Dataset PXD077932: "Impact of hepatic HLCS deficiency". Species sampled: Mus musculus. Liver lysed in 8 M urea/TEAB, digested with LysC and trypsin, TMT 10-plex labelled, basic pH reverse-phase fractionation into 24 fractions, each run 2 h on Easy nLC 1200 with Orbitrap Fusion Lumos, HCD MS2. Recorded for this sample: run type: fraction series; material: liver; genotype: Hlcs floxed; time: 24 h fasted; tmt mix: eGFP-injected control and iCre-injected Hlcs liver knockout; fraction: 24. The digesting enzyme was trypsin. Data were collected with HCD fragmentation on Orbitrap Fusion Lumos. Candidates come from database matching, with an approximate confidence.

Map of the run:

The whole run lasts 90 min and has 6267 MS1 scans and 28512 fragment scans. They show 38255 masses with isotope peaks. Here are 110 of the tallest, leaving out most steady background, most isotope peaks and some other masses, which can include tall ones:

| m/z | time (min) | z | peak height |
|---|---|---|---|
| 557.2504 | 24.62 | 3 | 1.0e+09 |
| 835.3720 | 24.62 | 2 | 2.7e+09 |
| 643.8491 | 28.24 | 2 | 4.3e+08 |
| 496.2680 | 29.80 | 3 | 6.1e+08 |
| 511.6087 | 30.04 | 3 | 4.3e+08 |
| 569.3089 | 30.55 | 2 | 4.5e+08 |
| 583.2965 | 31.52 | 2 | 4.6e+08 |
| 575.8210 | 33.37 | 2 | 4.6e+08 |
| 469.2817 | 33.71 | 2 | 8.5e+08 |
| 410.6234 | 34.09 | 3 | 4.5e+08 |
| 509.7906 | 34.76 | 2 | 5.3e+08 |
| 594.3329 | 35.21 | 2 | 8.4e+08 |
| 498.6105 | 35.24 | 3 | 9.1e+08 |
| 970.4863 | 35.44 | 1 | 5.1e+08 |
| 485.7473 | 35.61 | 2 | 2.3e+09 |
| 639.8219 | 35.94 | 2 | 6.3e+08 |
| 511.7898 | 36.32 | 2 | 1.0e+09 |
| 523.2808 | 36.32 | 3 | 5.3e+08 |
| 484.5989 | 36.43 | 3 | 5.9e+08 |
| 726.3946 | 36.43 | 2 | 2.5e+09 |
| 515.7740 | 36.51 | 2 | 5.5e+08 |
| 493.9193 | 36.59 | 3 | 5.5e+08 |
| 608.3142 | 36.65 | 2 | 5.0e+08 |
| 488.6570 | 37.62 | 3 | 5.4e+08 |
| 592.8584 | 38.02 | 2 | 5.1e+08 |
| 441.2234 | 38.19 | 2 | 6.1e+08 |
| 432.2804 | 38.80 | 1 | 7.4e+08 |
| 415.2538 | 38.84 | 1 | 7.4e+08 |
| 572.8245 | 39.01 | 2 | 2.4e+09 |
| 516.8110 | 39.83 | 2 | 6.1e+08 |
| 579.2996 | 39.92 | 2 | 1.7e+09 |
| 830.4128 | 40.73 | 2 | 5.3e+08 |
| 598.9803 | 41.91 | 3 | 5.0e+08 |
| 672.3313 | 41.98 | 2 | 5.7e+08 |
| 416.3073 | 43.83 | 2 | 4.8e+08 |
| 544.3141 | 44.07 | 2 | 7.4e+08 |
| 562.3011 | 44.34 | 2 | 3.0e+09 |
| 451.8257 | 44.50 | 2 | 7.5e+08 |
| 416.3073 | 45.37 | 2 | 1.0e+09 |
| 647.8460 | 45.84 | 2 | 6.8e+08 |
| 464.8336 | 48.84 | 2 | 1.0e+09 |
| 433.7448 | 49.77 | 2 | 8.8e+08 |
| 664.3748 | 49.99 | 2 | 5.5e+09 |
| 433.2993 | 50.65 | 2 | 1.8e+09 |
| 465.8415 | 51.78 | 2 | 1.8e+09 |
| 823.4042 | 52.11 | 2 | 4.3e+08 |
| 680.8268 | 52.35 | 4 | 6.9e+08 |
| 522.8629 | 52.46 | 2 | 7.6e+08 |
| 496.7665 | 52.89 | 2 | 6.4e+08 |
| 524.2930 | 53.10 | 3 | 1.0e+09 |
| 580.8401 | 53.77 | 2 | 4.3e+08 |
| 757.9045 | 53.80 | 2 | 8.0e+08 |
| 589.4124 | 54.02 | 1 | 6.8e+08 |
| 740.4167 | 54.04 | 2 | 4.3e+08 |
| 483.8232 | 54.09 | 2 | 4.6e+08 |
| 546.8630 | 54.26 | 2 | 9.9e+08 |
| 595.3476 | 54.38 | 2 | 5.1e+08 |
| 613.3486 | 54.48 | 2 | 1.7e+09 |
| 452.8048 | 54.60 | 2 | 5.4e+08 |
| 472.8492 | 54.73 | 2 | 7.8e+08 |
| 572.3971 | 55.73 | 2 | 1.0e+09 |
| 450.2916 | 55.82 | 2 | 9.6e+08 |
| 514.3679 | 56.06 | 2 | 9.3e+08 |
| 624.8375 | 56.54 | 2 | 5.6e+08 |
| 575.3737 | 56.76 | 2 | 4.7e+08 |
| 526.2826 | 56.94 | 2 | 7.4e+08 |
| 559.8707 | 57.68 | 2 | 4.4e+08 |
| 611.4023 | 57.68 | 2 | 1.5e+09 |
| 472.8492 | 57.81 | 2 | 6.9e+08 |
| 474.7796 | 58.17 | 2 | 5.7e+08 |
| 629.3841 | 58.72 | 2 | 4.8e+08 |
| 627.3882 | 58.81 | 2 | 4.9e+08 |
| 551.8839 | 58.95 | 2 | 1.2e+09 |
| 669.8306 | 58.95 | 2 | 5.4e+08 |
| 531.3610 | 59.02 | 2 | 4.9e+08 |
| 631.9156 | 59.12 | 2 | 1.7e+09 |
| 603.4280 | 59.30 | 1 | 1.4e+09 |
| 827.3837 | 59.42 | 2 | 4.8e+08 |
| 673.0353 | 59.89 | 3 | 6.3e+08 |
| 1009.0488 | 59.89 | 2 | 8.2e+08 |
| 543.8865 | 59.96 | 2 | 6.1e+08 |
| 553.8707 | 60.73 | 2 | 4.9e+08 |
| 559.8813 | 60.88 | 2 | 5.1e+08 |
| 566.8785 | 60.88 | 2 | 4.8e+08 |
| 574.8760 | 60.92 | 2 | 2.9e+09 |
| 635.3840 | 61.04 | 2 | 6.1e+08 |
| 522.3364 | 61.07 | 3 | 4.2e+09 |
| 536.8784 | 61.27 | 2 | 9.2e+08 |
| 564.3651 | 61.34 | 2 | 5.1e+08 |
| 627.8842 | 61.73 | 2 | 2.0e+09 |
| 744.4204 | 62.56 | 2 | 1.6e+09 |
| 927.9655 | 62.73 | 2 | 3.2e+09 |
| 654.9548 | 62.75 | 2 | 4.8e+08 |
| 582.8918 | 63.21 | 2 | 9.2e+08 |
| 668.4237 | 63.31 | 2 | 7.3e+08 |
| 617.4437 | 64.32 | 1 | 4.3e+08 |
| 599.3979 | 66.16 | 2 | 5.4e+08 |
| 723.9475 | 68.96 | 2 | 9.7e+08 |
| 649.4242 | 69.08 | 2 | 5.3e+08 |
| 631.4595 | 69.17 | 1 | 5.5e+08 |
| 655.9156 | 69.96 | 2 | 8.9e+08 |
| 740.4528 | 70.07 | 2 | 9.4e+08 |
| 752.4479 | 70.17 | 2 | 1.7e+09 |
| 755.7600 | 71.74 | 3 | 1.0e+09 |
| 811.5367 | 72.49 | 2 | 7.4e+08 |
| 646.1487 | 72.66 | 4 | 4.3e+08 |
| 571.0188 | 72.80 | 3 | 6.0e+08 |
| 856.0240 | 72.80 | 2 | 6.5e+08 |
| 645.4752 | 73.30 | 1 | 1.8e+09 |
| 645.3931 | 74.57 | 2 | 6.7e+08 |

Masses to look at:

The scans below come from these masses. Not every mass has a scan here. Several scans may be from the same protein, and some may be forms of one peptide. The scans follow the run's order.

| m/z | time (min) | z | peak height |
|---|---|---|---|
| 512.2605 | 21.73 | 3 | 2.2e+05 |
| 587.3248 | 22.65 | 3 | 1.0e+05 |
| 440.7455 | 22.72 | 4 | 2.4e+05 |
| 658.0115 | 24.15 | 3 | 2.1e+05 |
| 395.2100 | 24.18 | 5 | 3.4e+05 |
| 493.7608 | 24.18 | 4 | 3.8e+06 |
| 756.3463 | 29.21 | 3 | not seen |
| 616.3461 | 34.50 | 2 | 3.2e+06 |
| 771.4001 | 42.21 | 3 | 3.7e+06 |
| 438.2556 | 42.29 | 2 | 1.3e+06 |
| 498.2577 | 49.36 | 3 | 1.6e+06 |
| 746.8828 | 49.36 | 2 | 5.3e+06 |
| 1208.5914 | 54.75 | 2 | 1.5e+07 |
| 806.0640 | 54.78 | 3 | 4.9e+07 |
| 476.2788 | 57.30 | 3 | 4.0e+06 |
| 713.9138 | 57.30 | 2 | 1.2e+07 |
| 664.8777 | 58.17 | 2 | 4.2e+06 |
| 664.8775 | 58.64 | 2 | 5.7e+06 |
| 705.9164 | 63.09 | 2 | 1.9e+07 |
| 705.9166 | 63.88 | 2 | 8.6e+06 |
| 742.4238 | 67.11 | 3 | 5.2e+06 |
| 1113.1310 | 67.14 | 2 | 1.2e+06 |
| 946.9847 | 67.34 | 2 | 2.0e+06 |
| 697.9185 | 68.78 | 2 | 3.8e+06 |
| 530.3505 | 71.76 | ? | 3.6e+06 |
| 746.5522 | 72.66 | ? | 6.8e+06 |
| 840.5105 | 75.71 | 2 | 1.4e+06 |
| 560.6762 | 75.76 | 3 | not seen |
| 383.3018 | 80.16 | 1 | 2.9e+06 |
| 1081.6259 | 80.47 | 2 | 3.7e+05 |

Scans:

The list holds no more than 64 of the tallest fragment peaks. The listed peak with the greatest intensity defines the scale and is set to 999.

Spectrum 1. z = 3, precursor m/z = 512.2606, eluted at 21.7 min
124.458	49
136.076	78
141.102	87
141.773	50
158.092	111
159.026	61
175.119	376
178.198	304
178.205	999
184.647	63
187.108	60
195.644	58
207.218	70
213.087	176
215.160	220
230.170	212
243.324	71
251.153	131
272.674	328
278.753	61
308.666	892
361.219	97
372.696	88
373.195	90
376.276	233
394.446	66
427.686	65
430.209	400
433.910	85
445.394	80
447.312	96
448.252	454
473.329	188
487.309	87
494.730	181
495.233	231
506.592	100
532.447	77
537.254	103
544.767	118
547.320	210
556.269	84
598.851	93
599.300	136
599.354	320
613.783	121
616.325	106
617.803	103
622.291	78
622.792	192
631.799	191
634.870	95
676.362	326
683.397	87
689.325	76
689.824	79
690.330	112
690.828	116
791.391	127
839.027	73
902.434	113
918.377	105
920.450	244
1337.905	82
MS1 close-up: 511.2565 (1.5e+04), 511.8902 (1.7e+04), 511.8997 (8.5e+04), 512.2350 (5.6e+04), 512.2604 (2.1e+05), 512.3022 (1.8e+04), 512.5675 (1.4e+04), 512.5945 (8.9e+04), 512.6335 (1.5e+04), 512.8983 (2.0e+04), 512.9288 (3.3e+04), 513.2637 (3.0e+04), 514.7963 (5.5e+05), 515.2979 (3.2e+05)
Best hit: (+229.16)-RDDQDEVSSVR (0.99)
From: La ribonucleoprotein 1B (Larp1b, F6U5V1)
Peak labels: 308.666 is b3^2, 448.252 is y4, 430.209 is b5^2, 175.119 is y1, 676.362 is y6, 230.170 is intact tag, 547.320 is y5, 494.730 is b6^2, 599.300 is b3-17, 251.153 is b2^2, 791.391 is y7, 158.092 is y1-17, 616.325 is b3, 361.219 is y3, 372.696 is b4^2, 622.291 is b9-18^2

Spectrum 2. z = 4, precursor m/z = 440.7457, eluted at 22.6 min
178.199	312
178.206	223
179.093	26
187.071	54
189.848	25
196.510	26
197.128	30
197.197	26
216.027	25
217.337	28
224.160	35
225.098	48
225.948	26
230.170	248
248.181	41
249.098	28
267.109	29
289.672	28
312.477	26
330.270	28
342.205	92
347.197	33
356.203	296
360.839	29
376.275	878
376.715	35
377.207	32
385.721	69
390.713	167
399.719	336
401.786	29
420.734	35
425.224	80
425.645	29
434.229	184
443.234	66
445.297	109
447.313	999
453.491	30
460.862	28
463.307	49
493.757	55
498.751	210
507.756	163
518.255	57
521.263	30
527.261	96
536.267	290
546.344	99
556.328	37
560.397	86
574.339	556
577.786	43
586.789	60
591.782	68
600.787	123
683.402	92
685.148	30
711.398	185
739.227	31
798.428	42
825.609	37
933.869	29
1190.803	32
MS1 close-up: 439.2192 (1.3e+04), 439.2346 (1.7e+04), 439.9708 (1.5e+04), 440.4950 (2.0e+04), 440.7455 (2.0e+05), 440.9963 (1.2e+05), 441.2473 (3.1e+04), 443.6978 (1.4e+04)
Best hit: K(+229.16)SEHSSEGELAK(+229.16) (0.90) or (+229.16)-KSEHSSEGELAK(+229.16) (0.05)
The doubt is over which residue is modified.
From: Basigin (Bsg, P18572)
Peak labels, assuming the first: 447.313 is y2, 376.275 is y1, 574.339 is b3, 399.719 is b5^2, 356.203 is b4^2, 536.267 is b8^2, 230.170 is intact tag, 498.751 is b7-18^2, 711.398 is b4, 434.229 is b6-18^2, 390.713 is b5-18^2, 507.756 is b7^2, 600.787 is b9^2, 445.297 is b2, 546.344 is a3, 527.261 is b8-18^2, 683.402 is a4, 560.397 is y3, 591.782 is b9-18^2, 443.234 is b6^2, 187.071 is EG internal, 225.098 is HS internal, 798.428 is b5, 556.328 is b3-18, 224.160 is y2^2, 347.197 is b4-18^2, 267.109 is EH internal, 249.098 is EH-18 internal, 330.270 is a1

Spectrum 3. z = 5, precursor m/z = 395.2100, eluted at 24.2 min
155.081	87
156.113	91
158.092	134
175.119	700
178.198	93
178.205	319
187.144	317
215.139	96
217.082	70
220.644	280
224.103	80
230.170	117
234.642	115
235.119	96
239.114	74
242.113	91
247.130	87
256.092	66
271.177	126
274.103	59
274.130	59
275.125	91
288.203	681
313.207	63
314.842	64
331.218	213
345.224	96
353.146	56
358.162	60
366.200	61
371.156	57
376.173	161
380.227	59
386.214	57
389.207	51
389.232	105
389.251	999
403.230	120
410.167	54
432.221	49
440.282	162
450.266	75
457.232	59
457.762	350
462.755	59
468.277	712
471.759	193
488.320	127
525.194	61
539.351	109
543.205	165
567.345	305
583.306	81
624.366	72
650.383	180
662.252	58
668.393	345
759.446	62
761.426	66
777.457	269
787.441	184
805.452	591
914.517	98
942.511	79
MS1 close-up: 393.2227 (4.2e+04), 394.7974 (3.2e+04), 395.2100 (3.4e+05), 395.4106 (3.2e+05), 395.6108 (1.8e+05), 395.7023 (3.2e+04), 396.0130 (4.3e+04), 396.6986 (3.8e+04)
Best hit: (+229.16)-THVTHHPGSEGDVTLR (0.99)
From: H-2 class I histocompatibility antigen, Q10 alpha chain (H2-Q10, P01898)
Peak labels: 389.251 is y3, 468.277 is b2, 175.119 is y1, 288.203 is y2, 805.452 is b5, 668.393 is b4, 187.144 is TL-28 internal, 567.345 is b3, 777.457 is a5, 331.218 is b1, 471.759 is b6^2, 787.441 is b5-18, 650.383 is b4-18, 543.205 is PGSEGD internal, 440.282 is a2, 376.173 is THH internal, 158.092 is y1-17, 488.320 is y4, 271.177 is y2-17, 403.230 is b5^2, 230.170 is intact tag, 234.642 is b2^2, 539.351 is a3, 914.517 is a6, 235.119 is HP internal, 215.139 is TL internal, 275.125 is HH internal, 242.113 is PGS internal, 155.081 is PG internal, 247.130 is HH-28 internal, 583.306 is b9-18^2, 224.103 is PGS-18 internal, 942.511 is b6, 450.266 is b2-18, 239.114 is TH internal, 217.082 is SE internal, 256.092 is GSE-18 internal, 314.842 is b6^3, 366.200 is b8^3, 358.162 is THH-18 internal, 457.232 is b11^3, 462.755 is b6-18^2, 274.103 is GSE internal, 371.156 is PGSE internal

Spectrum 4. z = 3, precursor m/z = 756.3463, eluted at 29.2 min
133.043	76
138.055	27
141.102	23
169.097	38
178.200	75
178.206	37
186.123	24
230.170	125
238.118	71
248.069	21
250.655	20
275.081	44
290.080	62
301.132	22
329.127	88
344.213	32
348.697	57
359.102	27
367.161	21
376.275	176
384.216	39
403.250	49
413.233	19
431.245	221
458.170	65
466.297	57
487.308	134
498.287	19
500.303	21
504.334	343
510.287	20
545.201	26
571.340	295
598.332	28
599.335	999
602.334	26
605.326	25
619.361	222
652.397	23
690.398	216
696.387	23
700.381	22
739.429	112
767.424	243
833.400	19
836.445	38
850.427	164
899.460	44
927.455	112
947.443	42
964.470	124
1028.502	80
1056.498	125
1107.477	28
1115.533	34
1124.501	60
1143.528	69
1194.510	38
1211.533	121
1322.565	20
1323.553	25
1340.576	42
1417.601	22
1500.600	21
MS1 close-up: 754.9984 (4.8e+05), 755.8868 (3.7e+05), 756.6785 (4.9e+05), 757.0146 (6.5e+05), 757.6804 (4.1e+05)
Best hit: (+229.16)-GGSPAPAC(+57.02)ESC(+57.02)NC(+57.02)ADQK(+229.16) (0.99)
From: 2-(3-amino-3-carboxypropyl)histidine synthase subunit 1 (Dph1, Q5NCQ5)
Peak labels: 599.335 is b5, 504.334 is y2, 571.340 is a5, 767.424 is b7, 619.361 is y3, 431.245 is b3, 690.398 is y4, 376.275 is y1, 850.427 is y5, 487.308 is y2-17, 230.170 is intact tag, 1056.498 is b9, 964.470 is y6, 1211.533 is y8, 927.455 is b8, 739.429 is a7, 329.127 is PAC(+57.02) internal, 1028.502 is a9, 133.043 is immonium C(cam), 1143.528 is b10, 458.170 is PAC(+57.02)E internal, 290.080 is C(+57.02)E internal, 1124.501 is y7, 403.250 is a3, 275.081 is C(+57.02)N internal, 899.460 is a8, 1340.576 is y9, 947.443 is y6-17, 169.097 is PA internal, 1194.510 is y8-17, 1115.533 is a10, 344.213 is b2, 1107.477 is y7-17, 602.334 is y3-17, 545.201 is PAC(+57.02)ES internal, 1323.553 is y9-17, 696.387 is b6, 141.102 is PA-28 internal, 1417.601 is b12, 248.069 is SC(+57.02) internal, 1500.600 is y10, 510.287 is b4-18, 1322.565 is y9-18, 833.400 is y5-17, 413.233 is b3-18

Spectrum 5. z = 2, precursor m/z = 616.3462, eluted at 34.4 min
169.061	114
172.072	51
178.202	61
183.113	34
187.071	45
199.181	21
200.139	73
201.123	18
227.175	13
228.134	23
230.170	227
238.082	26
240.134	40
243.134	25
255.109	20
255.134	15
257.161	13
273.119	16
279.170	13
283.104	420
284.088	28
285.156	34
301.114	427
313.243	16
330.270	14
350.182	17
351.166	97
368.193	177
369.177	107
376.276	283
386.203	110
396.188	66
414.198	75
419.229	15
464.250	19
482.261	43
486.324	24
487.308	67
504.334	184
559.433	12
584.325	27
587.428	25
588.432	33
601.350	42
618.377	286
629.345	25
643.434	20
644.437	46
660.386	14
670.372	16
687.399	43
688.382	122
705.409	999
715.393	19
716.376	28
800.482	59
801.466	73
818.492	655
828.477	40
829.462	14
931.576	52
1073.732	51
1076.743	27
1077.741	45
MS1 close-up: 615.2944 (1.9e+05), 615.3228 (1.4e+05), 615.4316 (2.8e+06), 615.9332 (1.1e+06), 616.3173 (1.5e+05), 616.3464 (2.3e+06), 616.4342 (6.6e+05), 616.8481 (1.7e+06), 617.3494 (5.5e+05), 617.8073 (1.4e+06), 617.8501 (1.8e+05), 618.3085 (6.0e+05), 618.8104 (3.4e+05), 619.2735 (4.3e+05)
Best hit: EGNILSNQK(+229.16) (0.99)
From: DNA fragmentation factor subunit alpha (Dffa, O54786)
Peak labels: 705.409 is y4, 818.492 is y5, 301.114 is b3, 283.104 is b3-18, 618.377 is y3, 376.276 is y1, 230.170 is intact tag, 504.334 is y2, 688.382 is y4-17, 169.061 is b2-18, 386.203 is a4, 414.198 is b4, 200.139 is NI-28 internal, 801.466 is y5-17, 487.308 is y2-17, 396.188 is b4-18, 800.482 is y5-18, 931.576 is y6, 172.072 is GN internal, 187.071 is b2, 687.399 is y4-18, 601.350 is y3-17, 183.113 is LS-18 internal, 285.156 is GNI internal, 284.088 is b3-17, 486.324 is y2-18, 228.134 is NI internal, 199.181 is IL-28 internal, 201.123 is LS internal, 273.119 is a3, 227.175 is IL internal

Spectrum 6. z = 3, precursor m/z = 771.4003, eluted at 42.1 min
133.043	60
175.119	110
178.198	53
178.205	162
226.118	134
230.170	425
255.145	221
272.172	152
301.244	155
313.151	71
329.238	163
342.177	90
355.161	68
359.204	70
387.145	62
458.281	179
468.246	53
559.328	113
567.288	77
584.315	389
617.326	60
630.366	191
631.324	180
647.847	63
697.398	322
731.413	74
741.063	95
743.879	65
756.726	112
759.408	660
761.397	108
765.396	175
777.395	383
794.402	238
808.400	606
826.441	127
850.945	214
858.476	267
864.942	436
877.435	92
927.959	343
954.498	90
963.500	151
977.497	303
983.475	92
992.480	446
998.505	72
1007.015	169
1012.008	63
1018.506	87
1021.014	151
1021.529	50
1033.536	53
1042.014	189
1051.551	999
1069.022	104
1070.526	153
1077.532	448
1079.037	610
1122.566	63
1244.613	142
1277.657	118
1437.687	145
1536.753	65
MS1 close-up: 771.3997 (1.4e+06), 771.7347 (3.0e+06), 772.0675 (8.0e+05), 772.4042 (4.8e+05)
Best hit: (+229.16)-VETAEVC(+57.02)SRPQELPQSPR (0.99)
From: Ubiquitin carboxyl-terminal hydrolase MINDY-1 (Mindy1, Q76LS9)
Peak labels: 1051.551 is y9, 759.408 is b5, 808.400 is b12^2, 992.480 is y17^2, 864.942 is b13^2, 230.170 is intact tag, 584.315 is y5, 777.395 is y13^2, 927.959 is y16^2, 697.398 is y6, 977.497 is b15^2, 858.476 is b6, 255.145 is y2-17, 630.366 is b4, 631.324 is b9^2, 458.281 is b2, 765.396 is parent-18^3, 329.238 is b1, 301.244 is a1, 272.172 is y2, 1021.014 is b16^2, 1437.687 is y12-17, 1244.613 is b9-17, 226.118 is PQ internal, 826.441 is y7, 1277.657 is y11-17, 559.328 is b3, 175.119 is y1, 877.435 is y15^2, 983.475 is y17-18^2, 954.498 is y8, 342.177 is y3-17, 1018.506 is b7, 567.288 is y5-17, 731.413 is a5, 313.151 is PQS internal, 359.204 is y3, 355.161 is PQE internal, 1536.753 is y13-17, 743.879 is b11^2, 647.847 is y11^2, 1012.008 is b16-18^2, 133.043 is immonium C(cam), 468.246 is PQEL internal, 1033.536 is y9-18

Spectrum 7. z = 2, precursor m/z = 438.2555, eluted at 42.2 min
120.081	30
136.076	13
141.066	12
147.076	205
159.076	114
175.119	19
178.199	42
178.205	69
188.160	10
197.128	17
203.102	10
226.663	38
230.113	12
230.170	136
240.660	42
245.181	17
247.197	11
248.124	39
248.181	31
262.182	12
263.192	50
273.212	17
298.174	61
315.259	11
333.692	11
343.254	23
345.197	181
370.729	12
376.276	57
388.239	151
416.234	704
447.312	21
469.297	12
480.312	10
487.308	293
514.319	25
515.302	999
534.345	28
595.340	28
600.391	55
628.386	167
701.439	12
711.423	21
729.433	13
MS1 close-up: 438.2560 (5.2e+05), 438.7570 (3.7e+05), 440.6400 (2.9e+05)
Best hit: (+229.16)-DAVITGA (0.75) or (+229.16)-DAVLTGA (0.15)
Mass alone cannot separate the I and L versions.
From: Cytochrome P450 3A11 (Cyp3a11, Q64459) (or a close relative)
Peak labels, assuming the first: 515.302 is b3, 416.234 is b2, 487.308 is a3, 147.076 is y2, 345.197 is b1, 628.386 is b4, 388.239 is a2, 230.170 is intact tag, 159.076 is TG internal, 600.391 is a4, 248.124 is y3, 711.423 is b5-18, 729.433 is b5, 230.113 is y3-18, 141.066 is TG-18 internal, 701.439 is a5

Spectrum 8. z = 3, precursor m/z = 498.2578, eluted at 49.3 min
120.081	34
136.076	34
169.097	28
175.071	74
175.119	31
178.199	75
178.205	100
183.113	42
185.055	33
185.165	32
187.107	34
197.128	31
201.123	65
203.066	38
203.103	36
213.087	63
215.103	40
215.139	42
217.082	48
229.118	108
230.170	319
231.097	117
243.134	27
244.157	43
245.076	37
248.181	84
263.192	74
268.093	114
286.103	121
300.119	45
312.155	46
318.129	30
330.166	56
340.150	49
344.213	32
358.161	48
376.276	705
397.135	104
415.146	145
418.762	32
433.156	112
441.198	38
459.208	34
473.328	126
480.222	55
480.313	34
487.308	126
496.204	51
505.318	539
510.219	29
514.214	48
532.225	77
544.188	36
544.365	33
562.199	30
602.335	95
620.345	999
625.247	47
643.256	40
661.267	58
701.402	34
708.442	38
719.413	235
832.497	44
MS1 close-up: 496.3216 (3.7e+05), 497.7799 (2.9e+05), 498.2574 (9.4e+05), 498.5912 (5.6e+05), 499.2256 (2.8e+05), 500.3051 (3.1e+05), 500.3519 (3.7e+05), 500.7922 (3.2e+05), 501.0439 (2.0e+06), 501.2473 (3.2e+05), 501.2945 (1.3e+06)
Best hit: DSTEVEIVDEK(+229.16) (0.99)
From: La ribonucleoprotein 1B (Larp1b, F6U5V1)
Peak labels: 620.345 is y3, 376.276 is y1, 505.318 is y2, 230.170 is intact tag, 719.413 is y4, 415.146 is b4-18, 487.308 is y2-18, 286.103 is b3-18, 231.097 is TE internal, 433.156 is b4, 229.118 is EV internal, 602.335 is y3-18, 532.225 is b5, 175.071 is a2, 201.123 is EV-28 internal, 213.087 is TE-18 internal, 661.267 is b6, 330.166 is TEV internal, 340.150 is EVE-18 internal, 217.082 is DE-28 internal, 358.161 is EVE internal, 514.214 is b5-18, 312.155 is TEV-18 internal, 300.119 is STE-18 internal, 832.497 is y5, 244.157 is y2-18^2, 215.139 is EI-28 internal, 643.256 is b6-18, 215.103 is VD internal, 203.066 is b2, 245.076 is DE internal, 203.103 is TE-28 internal, 701.402 is y4-18, 459.208 is TEVE internal, 187.107 is VD-28 internal, 185.055 is b2-18, 318.129 is STE internal, 243.134 is EI internal

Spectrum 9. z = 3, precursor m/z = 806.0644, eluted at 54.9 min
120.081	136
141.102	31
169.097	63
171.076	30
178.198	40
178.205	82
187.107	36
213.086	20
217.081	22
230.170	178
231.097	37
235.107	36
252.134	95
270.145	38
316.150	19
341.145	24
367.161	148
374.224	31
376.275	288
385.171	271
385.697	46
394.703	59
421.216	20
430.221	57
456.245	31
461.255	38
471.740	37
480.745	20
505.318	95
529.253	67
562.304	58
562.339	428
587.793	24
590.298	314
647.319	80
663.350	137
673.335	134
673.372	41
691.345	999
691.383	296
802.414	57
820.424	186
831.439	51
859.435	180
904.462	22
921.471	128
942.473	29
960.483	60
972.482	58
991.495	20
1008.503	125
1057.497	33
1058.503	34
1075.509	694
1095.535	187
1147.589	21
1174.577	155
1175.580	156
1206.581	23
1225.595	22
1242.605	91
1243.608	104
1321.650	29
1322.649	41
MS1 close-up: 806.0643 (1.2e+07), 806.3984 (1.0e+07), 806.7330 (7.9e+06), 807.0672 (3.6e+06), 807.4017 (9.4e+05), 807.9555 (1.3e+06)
Best hit: (+229.16)-GSSETPATDVFSSTEEGEK(+229.16) (0.99)
From: 26S proteasome non-ATPase regulatory subunit 12 (Psmd12, Q9D8W5)
Peak labels: 691.345 is b5, 1075.509 is b9, 562.339 is y3, 590.298 is b4, 691.383 is y4, 376.275 is y1, 385.171 is PATD internal, 1095.535 is y8, 820.424 is y5, 859.435 is b7, 230.170 is intact tag, 1175.580 is b10 isotope, 1174.577 is b10, 663.350 is a5, 120.081 is immonium F, 673.335 is b5-18, 921.471 is y6, 1008.503 is y7, 1243.608 is y9 isotope, 252.134 is TPA-18 internal, 505.318 is y2, 1242.605 is y9, 169.097 is PA internal, 960.483 is b8, 562.304 is a4, 802.414 is y5-18, 831.439 is a7, 1322.649 is b11 isotope, 673.372 is y4-18, 270.145 is TPA internal, 461.255 is b3, 231.097 is ET internal, 235.107 is FS internal, 1058.503 is b9-18 isotope, 1057.497 is b9-18, 374.224 is b2, 141.102 is PA-28 internal, 942.473 is b8-18, 1321.650 is b11, 217.081 is SE internal, 213.086 is ET-18 internal, 316.150 is TDV internal

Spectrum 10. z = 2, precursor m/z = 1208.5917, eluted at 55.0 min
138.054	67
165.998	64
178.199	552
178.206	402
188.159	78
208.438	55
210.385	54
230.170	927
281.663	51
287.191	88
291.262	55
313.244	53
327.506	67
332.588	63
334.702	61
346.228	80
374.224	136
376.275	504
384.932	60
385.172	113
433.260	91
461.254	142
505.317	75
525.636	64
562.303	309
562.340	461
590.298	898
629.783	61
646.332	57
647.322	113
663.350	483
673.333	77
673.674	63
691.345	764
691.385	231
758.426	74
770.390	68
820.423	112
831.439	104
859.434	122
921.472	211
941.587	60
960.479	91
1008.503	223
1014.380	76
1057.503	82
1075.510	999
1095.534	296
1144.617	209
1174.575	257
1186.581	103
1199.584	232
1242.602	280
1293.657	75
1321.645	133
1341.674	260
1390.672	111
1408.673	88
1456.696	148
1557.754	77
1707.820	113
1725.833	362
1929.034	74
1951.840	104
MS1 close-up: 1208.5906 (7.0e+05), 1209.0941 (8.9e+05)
The same neutral mass as scan 9, in a different charge state and at about the same time. Recurring here: that scan's y2, y3, y4, y5, y6, y7, y8 and y9.
Best hit: (+229.16)-GSSETPATDVFSSTEEGEK(+229.16) (0.99)
From: 26S proteasome non-ATPase regulatory subunit 12 (Psmd12, Q9D8W5)
Peak labels: 1075.510 is b9, 230.170 is intact tag, 590.298 is b4, 691.345 is b5, 376.275 is y1, 663.350 is a5, 562.340 is y3, 562.303 is a4, 1095.534 is y8, 1242.602 is y9, 1341.674 is y10, 1174.575 is b10, 1199.584 is parent-18^2, 691.385 is y4, 1008.503 is y7, 921.472 is y6, 1456.696 is y11, 461.254 is b3, 374.224 is b2, 1321.645 is b11, 859.434 is b7, 385.172 is PATD internal, 820.423 is y5, 1390.672 is b12-18, 831.439 is a7, 433.260 is a3, 960.479 is b8, 287.191 is b1, 1408.673 is b12, 1057.503 is b9-18, 346.228 is a2, 1557.754 is y12, 673.333 is b5-18, 1293.657 is a11, 505.317 is y2, 770.390 is b6-18

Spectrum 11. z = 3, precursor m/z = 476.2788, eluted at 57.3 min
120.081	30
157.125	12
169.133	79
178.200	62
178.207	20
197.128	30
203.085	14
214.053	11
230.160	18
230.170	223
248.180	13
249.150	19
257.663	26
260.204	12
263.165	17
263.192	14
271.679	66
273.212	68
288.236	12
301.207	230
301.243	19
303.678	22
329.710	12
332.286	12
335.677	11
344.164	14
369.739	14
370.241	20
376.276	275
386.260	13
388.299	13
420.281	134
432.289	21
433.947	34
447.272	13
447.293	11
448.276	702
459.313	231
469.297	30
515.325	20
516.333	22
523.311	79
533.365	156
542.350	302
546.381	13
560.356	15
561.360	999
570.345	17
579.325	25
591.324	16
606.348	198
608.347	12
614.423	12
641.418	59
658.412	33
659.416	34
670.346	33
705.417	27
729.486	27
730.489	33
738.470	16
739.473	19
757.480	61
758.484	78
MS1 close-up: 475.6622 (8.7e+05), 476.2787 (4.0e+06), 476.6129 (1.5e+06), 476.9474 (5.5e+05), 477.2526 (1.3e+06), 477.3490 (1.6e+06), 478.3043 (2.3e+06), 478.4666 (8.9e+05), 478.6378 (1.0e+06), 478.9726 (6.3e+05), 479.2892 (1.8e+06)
Best hit: (+229.16)-AFLPVM(+15.99)M(+15.99)K(+229.16) (0.99)
From: Estradiol 17-beta-dehydrogenase 11 (Hsd17b11, Q9EQ06)
Peak labels: 561.360 is b3, 448.276 is b2, 376.276 is y1, 459.313 is y2-64, 301.207 is b1, 230.170 is intact tag, 606.348 is y3-64, 533.365 is a3, 420.281 is a2, 169.133 is PV-28 internal, 523.311 is y2, 273.212 is a1, 757.480 is b5, 658.412 is b4, 670.346 is y3, 120.081 is immonium F, 197.128 is PV internal, 729.486 is a5, 705.417 is y4-64, 303.678 is y3-64^2, 739.473 is b5-18, 344.164 is PVM(+15.99) internal, 335.677 is y3^2

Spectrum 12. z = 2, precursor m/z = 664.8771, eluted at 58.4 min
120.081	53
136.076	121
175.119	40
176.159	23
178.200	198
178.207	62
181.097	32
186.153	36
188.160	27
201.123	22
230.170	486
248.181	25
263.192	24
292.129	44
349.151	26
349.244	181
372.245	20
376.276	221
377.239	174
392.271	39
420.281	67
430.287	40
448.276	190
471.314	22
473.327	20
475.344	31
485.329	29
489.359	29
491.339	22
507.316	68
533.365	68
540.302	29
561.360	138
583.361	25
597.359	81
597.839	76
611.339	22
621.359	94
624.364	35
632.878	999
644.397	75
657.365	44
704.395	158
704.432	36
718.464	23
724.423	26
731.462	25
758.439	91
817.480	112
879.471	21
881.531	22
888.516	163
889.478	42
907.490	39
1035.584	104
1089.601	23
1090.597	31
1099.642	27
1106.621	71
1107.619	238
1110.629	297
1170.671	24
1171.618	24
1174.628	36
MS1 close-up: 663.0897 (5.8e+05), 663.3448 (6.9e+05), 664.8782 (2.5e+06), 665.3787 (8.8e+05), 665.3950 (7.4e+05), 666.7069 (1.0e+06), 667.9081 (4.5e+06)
Best hit: (+229.16)-FALM(+15.99)NMK(+229.16) (0.98)
From: Cytochrome P450 3A11 (Cyp3a11, Q64459) (or a close relative)
Peak labels: 632.878 is parent-64^2, 230.170 is intact tag, 376.276 is y1, 448.276 is b2, 349.244 is a1, 377.239 is b1, 888.516 is y6-64, 704.395 is y4-64, 561.360 is b3, 817.480 is y5-64, 621.359 is y3, 758.439 is b5-64, 644.397 is b4-64, 533.365 is a3, 507.316 is y2, 420.281 is a2, 120.081 is immonium F, 889.478 is b6-64

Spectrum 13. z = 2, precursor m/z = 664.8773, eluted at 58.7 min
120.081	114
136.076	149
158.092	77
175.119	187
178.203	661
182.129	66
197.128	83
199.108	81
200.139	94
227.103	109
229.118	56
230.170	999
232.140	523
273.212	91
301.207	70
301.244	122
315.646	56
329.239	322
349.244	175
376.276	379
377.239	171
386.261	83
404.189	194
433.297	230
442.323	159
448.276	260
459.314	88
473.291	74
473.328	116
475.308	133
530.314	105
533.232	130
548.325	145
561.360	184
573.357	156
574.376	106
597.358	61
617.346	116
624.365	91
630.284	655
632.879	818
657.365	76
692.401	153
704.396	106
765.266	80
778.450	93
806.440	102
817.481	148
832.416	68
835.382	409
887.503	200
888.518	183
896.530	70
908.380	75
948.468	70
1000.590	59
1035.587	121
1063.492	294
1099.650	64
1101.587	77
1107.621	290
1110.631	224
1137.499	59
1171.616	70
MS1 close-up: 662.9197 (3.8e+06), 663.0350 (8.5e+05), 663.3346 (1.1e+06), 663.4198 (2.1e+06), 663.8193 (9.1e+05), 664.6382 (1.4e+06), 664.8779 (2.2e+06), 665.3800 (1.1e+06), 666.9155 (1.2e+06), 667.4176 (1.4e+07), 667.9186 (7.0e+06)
The same precursor as scan 12 and at about the same time. A modification may sit on another residue here, which would move the fragments between the two sites. Shared peaks include scan 12's b1, b2, b3 and y1.
Best hit: (+229.16)-FALMNM(+15.99)K(+229.16) (0.90)
From: Cytochrome P450 3A11 (Cyp3a11, Q64459) (or a close relative)
Peak labels: 230.170 is intact tag, 632.879 is parent-64^2, 376.276 is y1, 448.276 is b2, 561.360 is b3, 888.518 is y6-64, 349.244 is a1, 377.239 is b1, 573.357 is y3-64, 692.401 is b4, 817.481 is y5-64, 120.081 is immonium F, 704.396 is y4-64, 806.440 is b5, 778.450 is a5, 459.314 is y2-64

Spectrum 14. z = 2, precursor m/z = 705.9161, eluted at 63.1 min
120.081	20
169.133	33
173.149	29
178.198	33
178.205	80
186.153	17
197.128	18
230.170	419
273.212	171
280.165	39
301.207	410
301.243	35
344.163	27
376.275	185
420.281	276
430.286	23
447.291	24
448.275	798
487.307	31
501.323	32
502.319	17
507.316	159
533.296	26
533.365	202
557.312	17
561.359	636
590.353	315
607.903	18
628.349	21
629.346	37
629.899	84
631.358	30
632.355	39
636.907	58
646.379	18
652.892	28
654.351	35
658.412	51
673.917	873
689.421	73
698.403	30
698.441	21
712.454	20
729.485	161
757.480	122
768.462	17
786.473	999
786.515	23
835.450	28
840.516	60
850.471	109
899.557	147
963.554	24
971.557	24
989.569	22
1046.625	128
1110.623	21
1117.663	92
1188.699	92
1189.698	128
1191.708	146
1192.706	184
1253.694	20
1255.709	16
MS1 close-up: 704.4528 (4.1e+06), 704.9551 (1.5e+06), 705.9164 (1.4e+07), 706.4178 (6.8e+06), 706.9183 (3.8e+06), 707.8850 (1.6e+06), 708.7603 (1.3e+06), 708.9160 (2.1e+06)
Compared with scan 11, the neutral mass is about 16.00 Da lighter. Recurring here: scan 11's b1, b2, b3, b4, b5 and y1. Shifted by that mass: scan 11's y2 to 507.316, y3 to 654.351.
Best hit: (+229.16)-AFLPVM(+15.99)MK(+229.16) (0.99)
From: Estradiol 17-beta-dehydrogenase 11 (Hsd17b11, Q9EQ06)
Peak labels: 786.473 is y5-64, 673.917 is parent-64^2, 448.275 is b2, 561.359 is b3, 230.170 is intact tag, 301.207 is b1, 590.353 is y3-64, 420.281 is a2, 533.365 is a3, 376.275 is y1, 273.212 is a1, 729.485 is a5, 507.316 is y2, 899.557 is y6-64, 1046.625 is y7-64, 757.480 is b5, 850.471 is y5, 689.421 is y4-64, 840.516 is b6-64, 658.412 is b4, 654.351 is y3, 344.163 is PVM(+15.99) internal, 963.554 is y6, 971.557 is b7-64, 1110.623 is y7, 120.081 is immonium F

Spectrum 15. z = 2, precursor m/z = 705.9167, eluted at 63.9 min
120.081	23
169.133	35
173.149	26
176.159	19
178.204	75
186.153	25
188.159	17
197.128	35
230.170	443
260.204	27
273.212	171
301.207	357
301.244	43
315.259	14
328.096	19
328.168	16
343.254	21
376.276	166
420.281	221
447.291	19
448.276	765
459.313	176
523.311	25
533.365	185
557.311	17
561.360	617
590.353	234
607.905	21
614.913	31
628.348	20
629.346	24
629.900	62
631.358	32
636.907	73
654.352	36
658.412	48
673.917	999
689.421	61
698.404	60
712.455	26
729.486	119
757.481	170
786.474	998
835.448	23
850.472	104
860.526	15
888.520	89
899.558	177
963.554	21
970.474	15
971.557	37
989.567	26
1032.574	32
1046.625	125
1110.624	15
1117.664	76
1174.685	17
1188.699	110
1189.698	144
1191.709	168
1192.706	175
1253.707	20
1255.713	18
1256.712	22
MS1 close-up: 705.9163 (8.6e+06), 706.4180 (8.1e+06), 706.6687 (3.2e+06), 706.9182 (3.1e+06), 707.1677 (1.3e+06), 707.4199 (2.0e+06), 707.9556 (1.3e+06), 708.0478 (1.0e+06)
The same precursor as scan 14. A modification may sit on another residue here, which would move the fragments between the two sites. Recurring here: that scan's b3, b4, b5, y1, y3, y5, y6 and y7.
Best hit: (+229.16)-AFLPVMM(+15.99)K(+229.16) (0.99)
From: Estradiol 17-beta-dehydrogenase 11 (Hsd17b11, Q9EQ06)
Peak labels: 673.917 is parent-64^2, 786.474 is y5-64, 448.276 is b2, 561.360 is b3, 230.170 is intact tag, 301.207 is b1, 590.353 is y3-64, 420.281 is a2, 533.365 is a3, 899.558 is y6-64, 459.313 is y2-64, 273.212 is a1, 757.481 is b5, 376.276 is y1, 1046.625 is y7-64, 729.486 is a5, 850.472 is y5, 888.520 is b6, 689.421 is y4-64, 658.412 is b4, 971.557 is b7-64, 654.352 is y3, 523.311 is y2, 120.081 is immonium F, 963.554 is y6, 328.168 is PVM internal, 860.526 is a6, 1110.624 is y7

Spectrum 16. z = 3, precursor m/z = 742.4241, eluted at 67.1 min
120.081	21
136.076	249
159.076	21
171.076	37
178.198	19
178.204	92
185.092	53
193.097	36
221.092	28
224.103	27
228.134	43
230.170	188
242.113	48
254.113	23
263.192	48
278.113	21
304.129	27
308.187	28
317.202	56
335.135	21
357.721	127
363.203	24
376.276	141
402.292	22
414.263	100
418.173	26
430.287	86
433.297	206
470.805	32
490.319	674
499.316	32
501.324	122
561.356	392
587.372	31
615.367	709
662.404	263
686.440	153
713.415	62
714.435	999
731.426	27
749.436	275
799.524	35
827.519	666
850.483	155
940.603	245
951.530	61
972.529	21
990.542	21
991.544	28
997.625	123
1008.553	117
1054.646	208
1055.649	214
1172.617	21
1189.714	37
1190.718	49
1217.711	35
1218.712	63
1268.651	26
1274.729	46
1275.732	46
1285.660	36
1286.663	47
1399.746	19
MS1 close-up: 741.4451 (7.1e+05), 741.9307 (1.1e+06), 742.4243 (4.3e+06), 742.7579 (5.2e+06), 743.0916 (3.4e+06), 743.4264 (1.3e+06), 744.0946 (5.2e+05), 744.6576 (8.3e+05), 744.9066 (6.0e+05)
Best hit: (+229.16)-SLANVILGGYGTTSTAGGK(+229.16) (0.99)
From: NAD(P) transhydrogenase, mitochondrial (Nnt, Q61941)
Peak labels: 714.435 is b5, 615.367 is b4, 490.319 is y3, 827.519 is b6, 561.356 is y4, 749.436 is y6, 662.404 is y5, 136.076 is immonium Y, 940.603 is b7, 1055.649 is b9 isotope, 1054.646 is b9, 433.297 is y2, 230.170 is intact tag, 850.483 is y7, 686.440 is a5, 376.276 is y1, 997.625 is b8, 501.324 is b3, 1008.553 is y9, 430.287 is b2, 951.530 is y8, 317.202 is b1, 1190.718 is a10 isotope, 1286.663 is y12 isotope, 1275.732 is b11 isotope, 1274.729 is b11, 228.134 is LGG internal, 1189.714 is a10, 193.097 is GY-28 internal, 1285.660 is y12, 799.524 is a6, 1217.711 is b10, 587.372 is a4, 221.092 is GY internal, 731.426 is y6-18, 402.292 is a2, 159.076 is GT internal, 278.113 is GGY internal, 990.542 is y9-18, 335.135 is GGYG internal

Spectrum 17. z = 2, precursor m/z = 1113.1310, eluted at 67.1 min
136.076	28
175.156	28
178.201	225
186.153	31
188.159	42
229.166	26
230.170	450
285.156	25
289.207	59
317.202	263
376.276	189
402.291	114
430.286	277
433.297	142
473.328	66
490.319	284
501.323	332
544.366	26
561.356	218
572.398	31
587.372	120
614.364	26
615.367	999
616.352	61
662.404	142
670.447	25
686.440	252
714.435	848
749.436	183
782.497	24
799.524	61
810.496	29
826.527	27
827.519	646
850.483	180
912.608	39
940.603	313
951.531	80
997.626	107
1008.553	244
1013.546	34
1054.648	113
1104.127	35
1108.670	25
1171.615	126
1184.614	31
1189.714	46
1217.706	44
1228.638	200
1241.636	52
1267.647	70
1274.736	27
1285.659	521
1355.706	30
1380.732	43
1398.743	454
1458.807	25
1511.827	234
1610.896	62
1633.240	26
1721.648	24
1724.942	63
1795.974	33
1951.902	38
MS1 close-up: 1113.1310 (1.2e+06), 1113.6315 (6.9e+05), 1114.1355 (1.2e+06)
The same neutral mass as scan 16, at another charge and at about the same time. Recurring here: that scan's y3, y4, y5, y6, y7, y8, y9 and y12.
Best hit: (+229.16)-SLANVILGGYGTTSTAGGK(+229.16) (0.99)
From: NAD(P) transhydrogenase, mitochondrial (Nnt, Q61941)
Peak labels: 615.367 is b4, 714.435 is b5, 827.519 is b6, 1285.659 is y12, 1398.743 is y13, 230.170 is intact tag, 501.323 is b3, 940.603 is b7, 490.319 is y3, 430.286 is b2, 317.202 is b1, 686.440 is a5, 1008.553 is y9, 1511.827 is y14, 561.356 is y4, 1228.638 is y11, 376.276 is y1, 749.436 is y6, 850.483 is y7, 433.297 is y2, 662.404 is y5, 1171.615 is y10, 587.372 is a4, 402.291 is a2, 1054.648 is b9, 997.626 is b8, 951.531 is y8, 1267.647 is y12-18, 473.328 is a3, 1724.942 is y16, 1610.896 is y15, 799.524 is a6, 289.207 is a1, 1189.714 is a10, 1217.706 is b10, 1380.732 is y13-18, 912.608 is a7, 1104.127 is parent-18^2, 1795.974 is y17, 810.496 is b6-17, 136.076 is immonium Y, 1274.736 is b11, 285.156 is ANV internal, 1458.807 is b13-18

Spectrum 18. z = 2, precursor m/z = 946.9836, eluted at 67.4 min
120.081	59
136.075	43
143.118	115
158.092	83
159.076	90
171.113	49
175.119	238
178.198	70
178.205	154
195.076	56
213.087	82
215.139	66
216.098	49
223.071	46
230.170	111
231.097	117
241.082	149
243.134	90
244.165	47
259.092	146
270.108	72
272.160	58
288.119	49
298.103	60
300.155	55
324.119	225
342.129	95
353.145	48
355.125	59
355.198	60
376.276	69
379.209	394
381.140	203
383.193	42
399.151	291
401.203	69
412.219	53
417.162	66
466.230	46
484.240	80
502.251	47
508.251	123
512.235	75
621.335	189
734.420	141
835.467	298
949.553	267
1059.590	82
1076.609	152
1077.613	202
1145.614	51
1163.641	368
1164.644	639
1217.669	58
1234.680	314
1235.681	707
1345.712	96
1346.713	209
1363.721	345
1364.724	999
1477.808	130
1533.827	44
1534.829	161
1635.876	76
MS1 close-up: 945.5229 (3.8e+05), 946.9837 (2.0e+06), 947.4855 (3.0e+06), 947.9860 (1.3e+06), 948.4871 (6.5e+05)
Best hit: EETGIEASQLTIIEGFR (0.99)
From: Bis(5'-nucleosyl)-tetraphosphatase [asymmetrical] (Nudt2, P56380)
Peak labels: 379.209 is y3, 1163.641 is y10, 1363.721 is y12, 1234.680 is y11, 835.467 is y7, 399.151 is b4-18, 175.119 is y1, 1077.613 is y9 isotope, 621.335 is y5, 1076.609 is y9, 241.082 is b2-18, 259.092 is b2, 734.420 is y6, 508.251 is y4, 231.097 is a2, 143.118 is GI-28 internal, 1345.712 is y12-18, 342.129 is b3-18, 243.134 is IE internal, 159.076 is TG internal, 158.092 is y1-17, 1059.590 is y9-17, 512.235 is b5-18, 270.108 is ETG-18 internal, 401.203 is ETGI internal, 215.139 is LT internal, 417.162 is b4, 120.081 is immonium F, 272.160 is TGI internal, 300.155 is GIE internal, 171.113 is GI internal, 288.119 is ETG internal, 216.098 is SQ internal, 1533.827 is y14

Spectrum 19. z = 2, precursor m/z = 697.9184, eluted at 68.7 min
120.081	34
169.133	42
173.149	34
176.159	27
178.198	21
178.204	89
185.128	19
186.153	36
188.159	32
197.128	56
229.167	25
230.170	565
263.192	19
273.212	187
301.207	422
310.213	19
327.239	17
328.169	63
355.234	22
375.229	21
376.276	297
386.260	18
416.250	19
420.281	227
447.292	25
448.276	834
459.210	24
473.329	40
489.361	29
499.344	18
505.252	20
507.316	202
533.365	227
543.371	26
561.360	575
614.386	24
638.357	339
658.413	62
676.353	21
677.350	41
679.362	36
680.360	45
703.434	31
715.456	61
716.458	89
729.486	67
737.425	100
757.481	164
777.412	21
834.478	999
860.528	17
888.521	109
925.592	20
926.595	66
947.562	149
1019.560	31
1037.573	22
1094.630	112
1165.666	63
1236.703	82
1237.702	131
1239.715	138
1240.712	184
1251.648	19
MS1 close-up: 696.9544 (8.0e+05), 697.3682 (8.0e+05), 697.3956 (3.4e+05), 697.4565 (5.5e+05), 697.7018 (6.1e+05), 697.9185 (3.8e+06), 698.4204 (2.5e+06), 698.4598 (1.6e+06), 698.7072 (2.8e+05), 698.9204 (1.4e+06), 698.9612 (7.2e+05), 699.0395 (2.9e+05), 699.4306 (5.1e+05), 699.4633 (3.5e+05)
Relative to scan 14, this peptide measures about 16.00 Da lighter. The peaks in common include scan 14's b1, b2, b3, b4, b5, y1 and y2. Shifted by that mass: that scan's y3 to 638.357, y5 to 834.478, y6 to 947.562, y7 to 1094.630.
Best hit: (+229.16)-AFLPVMMK(+229.16) (0.99)
From: Estradiol 17-beta-dehydrogenase 11 (Hsd17b11, Q9EQ06)
Peak labels: 834.478 is y5, 448.276 is b2, 561.360 is b3, 230.170 is intact tag, 301.207 is b1, 638.357 is y3, 376.276 is y1, 420.281 is a2, 533.365 is a3, 507.316 is y2, 273.212 is a1, 757.481 is b5, 947.562 is y6, 1094.630 is y7, 888.521 is b6, 737.425 is y4, 729.486 is a5, 328.169 is PVM internal, 658.413 is b4, 197.128 is PV internal, 169.133 is PV-28 internal, 120.081 is immonium F, 1019.560 is b7, 459.210 is PVMM internal, 310.213 is LPV internal, 860.528 is a6

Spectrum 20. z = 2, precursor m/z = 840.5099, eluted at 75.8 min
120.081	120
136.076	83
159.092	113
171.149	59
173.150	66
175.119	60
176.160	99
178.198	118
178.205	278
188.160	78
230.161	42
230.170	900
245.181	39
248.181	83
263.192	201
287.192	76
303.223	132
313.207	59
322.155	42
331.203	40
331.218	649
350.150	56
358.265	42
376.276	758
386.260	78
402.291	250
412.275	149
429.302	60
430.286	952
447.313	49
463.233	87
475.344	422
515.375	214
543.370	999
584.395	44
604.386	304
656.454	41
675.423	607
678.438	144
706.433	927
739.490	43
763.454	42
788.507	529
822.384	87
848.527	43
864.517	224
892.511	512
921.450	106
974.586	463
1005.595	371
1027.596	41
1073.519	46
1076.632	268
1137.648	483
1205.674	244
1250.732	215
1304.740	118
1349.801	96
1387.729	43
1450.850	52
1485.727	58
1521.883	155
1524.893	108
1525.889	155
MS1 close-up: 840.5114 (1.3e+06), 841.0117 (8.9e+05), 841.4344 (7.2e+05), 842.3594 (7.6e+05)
Best hit: (+229.16)-TVIYWLAEVK(+229.16) (0.99)
From: Bis(5'-nucleosyl)-tetraphosphatase [asymmetrical] (Nudt2, P56380)
Peak labels: 543.370 is b3, 430.286 is b2, 706.433 is b4, 230.170 is intact tag, 376.276 is y1, 331.218 is b1, 675.423 is y4, 788.507 is y5, 892.511 is b5, 1137.648 is y7, 974.586 is y6, 475.344 is y2, 1005.595 is b6, 604.386 is y3, 1076.632 is b7, 402.291 is a2, 1205.674 is b8, 864.517 is a5, 1250.732 is y8, 515.375 is a3, 412.275 is b2-18, 678.438 is a4, 303.223 is a1, 1304.740 is b9, 159.092 is immonium W, 1349.801 is y9, 463.233 is IYW internal, 136.076 is immonium Y, 350.150 is YW internal, 358.265 is y1-18, 322.155 is YW-28 internal

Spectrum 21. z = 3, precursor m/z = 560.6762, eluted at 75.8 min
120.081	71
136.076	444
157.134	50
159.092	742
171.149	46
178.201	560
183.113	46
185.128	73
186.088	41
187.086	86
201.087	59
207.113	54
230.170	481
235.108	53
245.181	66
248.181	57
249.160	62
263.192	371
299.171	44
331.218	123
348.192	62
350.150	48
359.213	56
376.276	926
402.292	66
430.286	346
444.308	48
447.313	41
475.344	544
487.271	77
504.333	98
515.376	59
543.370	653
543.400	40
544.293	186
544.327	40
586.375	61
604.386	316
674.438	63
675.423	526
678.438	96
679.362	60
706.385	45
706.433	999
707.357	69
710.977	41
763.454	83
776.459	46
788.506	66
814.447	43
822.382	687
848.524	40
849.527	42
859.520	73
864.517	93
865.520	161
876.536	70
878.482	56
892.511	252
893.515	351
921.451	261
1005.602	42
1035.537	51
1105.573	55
Same neutral mass as scan 20, at another charge and at about the same time. The peaks in common include scan 20's b4, b5, b6, y1, y2, y3, y4 and y5.
Best hit: (+229.16)-TVIYWLAEVK(+229.16) (0.99)
From: Bis(5'-nucleosyl)-tetraphosphatase [asymmetrical] (Nudt2, P56380)
Peak labels: 706.433 is b4, 376.276 is y1, 159.092 is immonium W, 543.370 is b3, 475.344 is y2, 675.423 is y4, 230.170 is intact tag, 136.076 is immonium Y, 430.286 is b2, 604.386 is y3, 892.511 is b5, 331.218 is b1, 678.438 is a4, 864.517 is a5, 185.128 is LA internal, 788.506 is y5, 402.292 is a2, 586.375 is y3-18, 201.087 is AE internal, 515.376 is a3, 157.134 is LA-28 internal, 350.150 is YW internal, 1005.602 is b6

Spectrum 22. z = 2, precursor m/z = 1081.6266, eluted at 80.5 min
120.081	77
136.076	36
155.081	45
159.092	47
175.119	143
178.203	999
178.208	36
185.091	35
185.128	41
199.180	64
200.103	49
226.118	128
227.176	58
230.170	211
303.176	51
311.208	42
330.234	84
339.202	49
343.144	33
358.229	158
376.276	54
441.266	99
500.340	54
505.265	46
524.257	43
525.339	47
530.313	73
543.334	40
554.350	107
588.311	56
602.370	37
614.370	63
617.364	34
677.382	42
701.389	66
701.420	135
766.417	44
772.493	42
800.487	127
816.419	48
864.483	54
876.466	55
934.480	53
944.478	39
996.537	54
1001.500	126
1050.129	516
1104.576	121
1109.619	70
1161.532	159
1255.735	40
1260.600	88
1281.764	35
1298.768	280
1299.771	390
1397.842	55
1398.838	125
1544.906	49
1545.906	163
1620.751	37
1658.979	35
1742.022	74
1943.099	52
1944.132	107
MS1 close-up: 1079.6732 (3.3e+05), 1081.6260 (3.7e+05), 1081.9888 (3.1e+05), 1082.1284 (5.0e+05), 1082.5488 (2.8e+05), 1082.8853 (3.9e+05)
Best hit: (+229.16)-QM(+15.99)IFVPSSIALLTVLER (0.90)
From: Estradiol 17-beta-dehydrogenase 11 (Hsd17b11, Q9EQ06)
Peak labels: 1299.771 is y12 isotope, 1298.768 is y12, 230.170 is intact tag, 1545.906 is b12, 358.229 is b1, 175.119 is y1, 701.420 is b4-64, 800.487 is b5-64, 554.350 is b3-64, 441.266 is b2-64, 330.234 is a1, 120.081 is immonium F, 1397.842 is y13, 864.483 is b5, 1544.906 is y14, 505.265 is b2, 1255.735 is b10-64, 617.364 is y5

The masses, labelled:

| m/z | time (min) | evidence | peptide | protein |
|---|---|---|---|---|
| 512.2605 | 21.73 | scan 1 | (+229.16)-RDDQDEVSSVR | Larp1b |
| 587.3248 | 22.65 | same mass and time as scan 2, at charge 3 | K(+229.16)SEHSSEGELAK(+229.16) (site uncertain) | Bsg |
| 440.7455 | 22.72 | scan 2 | K(+229.16)SEHSSEGELAK(+229.16) (site uncertain) | Bsg |
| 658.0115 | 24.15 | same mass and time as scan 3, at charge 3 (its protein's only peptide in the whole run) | (+229.16)-THVTHHPGSEGDVTLR | H2-Q10 (rests on one peptide) |
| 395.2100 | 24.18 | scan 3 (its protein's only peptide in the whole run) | (+229.16)-THVTHHPGSEGDVTLR | H2-Q10 (rests on one peptide) |
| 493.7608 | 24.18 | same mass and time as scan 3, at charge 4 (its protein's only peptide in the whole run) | (+229.16)-THVTHHPGSEGDVTLR | H2-Q10 (rests on one peptide) |
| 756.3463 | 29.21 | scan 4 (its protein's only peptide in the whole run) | (+229.16)-GGSPAPAC(+57.02)ESC(+57.02)NC(+57.02)ADQK(+229.16) | Dph1 (rests on one peptide) |
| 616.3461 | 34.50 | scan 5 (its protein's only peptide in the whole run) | EGNILSNQK(+229.16) | Dffa (rests on one peptide) |
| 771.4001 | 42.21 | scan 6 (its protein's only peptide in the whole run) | (+229.16)-VETAEVC(+57.02)SRPQELPQSPR | Mindy1 (rests on one peptide) |
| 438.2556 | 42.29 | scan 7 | (+229.16)-DAVITGA (I or L uncertain) | Cyp3a11 (or a close relative) |
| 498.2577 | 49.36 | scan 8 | DSTEVEIVDEK(+229.16) | Larp1b |
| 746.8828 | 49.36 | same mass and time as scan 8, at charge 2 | DSTEVEIVDEK(+229.16) | Larp1b |
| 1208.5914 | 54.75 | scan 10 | (+229.16)-GSSETPATDVFSSTEEGEK(+229.16) | Psmd12 |
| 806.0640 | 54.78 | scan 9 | (+229.16)-GSSETPATDVFSSTEEGEK(+229.16) | Psmd12 |
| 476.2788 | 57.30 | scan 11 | (+229.16)-AFLPVM(+15.99)M(+15.99)K(+229.16) | Hsd17b11 |
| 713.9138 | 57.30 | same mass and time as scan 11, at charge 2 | (+229.16)-AFLPVM(+15.99)M(+15.99)K(+229.16) | Hsd17b11 |
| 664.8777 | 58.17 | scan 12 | (+229.16)-FALM(+15.99)NMK(+229.16) | Cyp3a11 (or a close relative) |
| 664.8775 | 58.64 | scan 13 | (+229.16)-FALMNM(+15.99)K(+229.16) | Cyp3a11 (or a close relative) |
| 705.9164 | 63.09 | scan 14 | (+229.16)-AFLPVM(+15.99)MK(+229.16) | Hsd17b11 |
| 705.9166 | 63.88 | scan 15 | (+229.16)-AFLPVMM(+15.99)K(+229.16) | Hsd17b11 |
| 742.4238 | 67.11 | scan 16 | (+229.16)-SLANVILGGYGTTSTAGGK(+229.16) | Nnt |
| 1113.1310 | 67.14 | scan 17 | (+229.16)-SLANVILGGYGTTSTAGGK(+229.16) | Nnt |
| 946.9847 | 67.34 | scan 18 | EETGIEASQLTIIEGFR | Nudt2 |
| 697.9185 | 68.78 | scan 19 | (+229.16)-AFLPVMMK(+229.16) | Hsd17b11 |
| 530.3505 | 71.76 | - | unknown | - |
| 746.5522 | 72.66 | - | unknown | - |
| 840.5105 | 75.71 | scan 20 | (+229.16)-TVIYWLAEVK(+229.16) | Nudt2 |
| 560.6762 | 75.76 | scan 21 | (+229.16)-TVIYWLAEVK(+229.16) | Nudt2 |
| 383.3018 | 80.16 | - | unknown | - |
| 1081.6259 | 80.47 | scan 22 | (+229.16)-QM(+15.99)IFVPSSIALLTVLER | Hsd17b11 |

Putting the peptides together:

- Scans 1 and 8: 2 peptides of La ribonucleoprotein 1B (Larp1b, F6U5V1). These scans cover residues 334-344 and 481-491 of its 541 residues.
- Scans 7, 12 and 13: 2 peptides of Cytochrome P450 3A11 (Cyp3a11, Q64459). These scans cover residues 448-454 and 498-504 of its 504 residues. Each could also come from a close relative.
- Scans 11, 14, 15, 19 and 22: 2 peptides of Estradiol 17-beta-dehydrogenase 11 (Hsd17b11, Q9EQ06). These scans cover residues 154-161 and 255-271 of its 298 residues.
- Scans 18, 20 and 21: 2 peptides of Bis(5'-nucleosyl)-tetraphosphatase [asymmetrical] (Nudt2, P56380). These scans cover residues 61-77 and 90-99 of its 147 residues.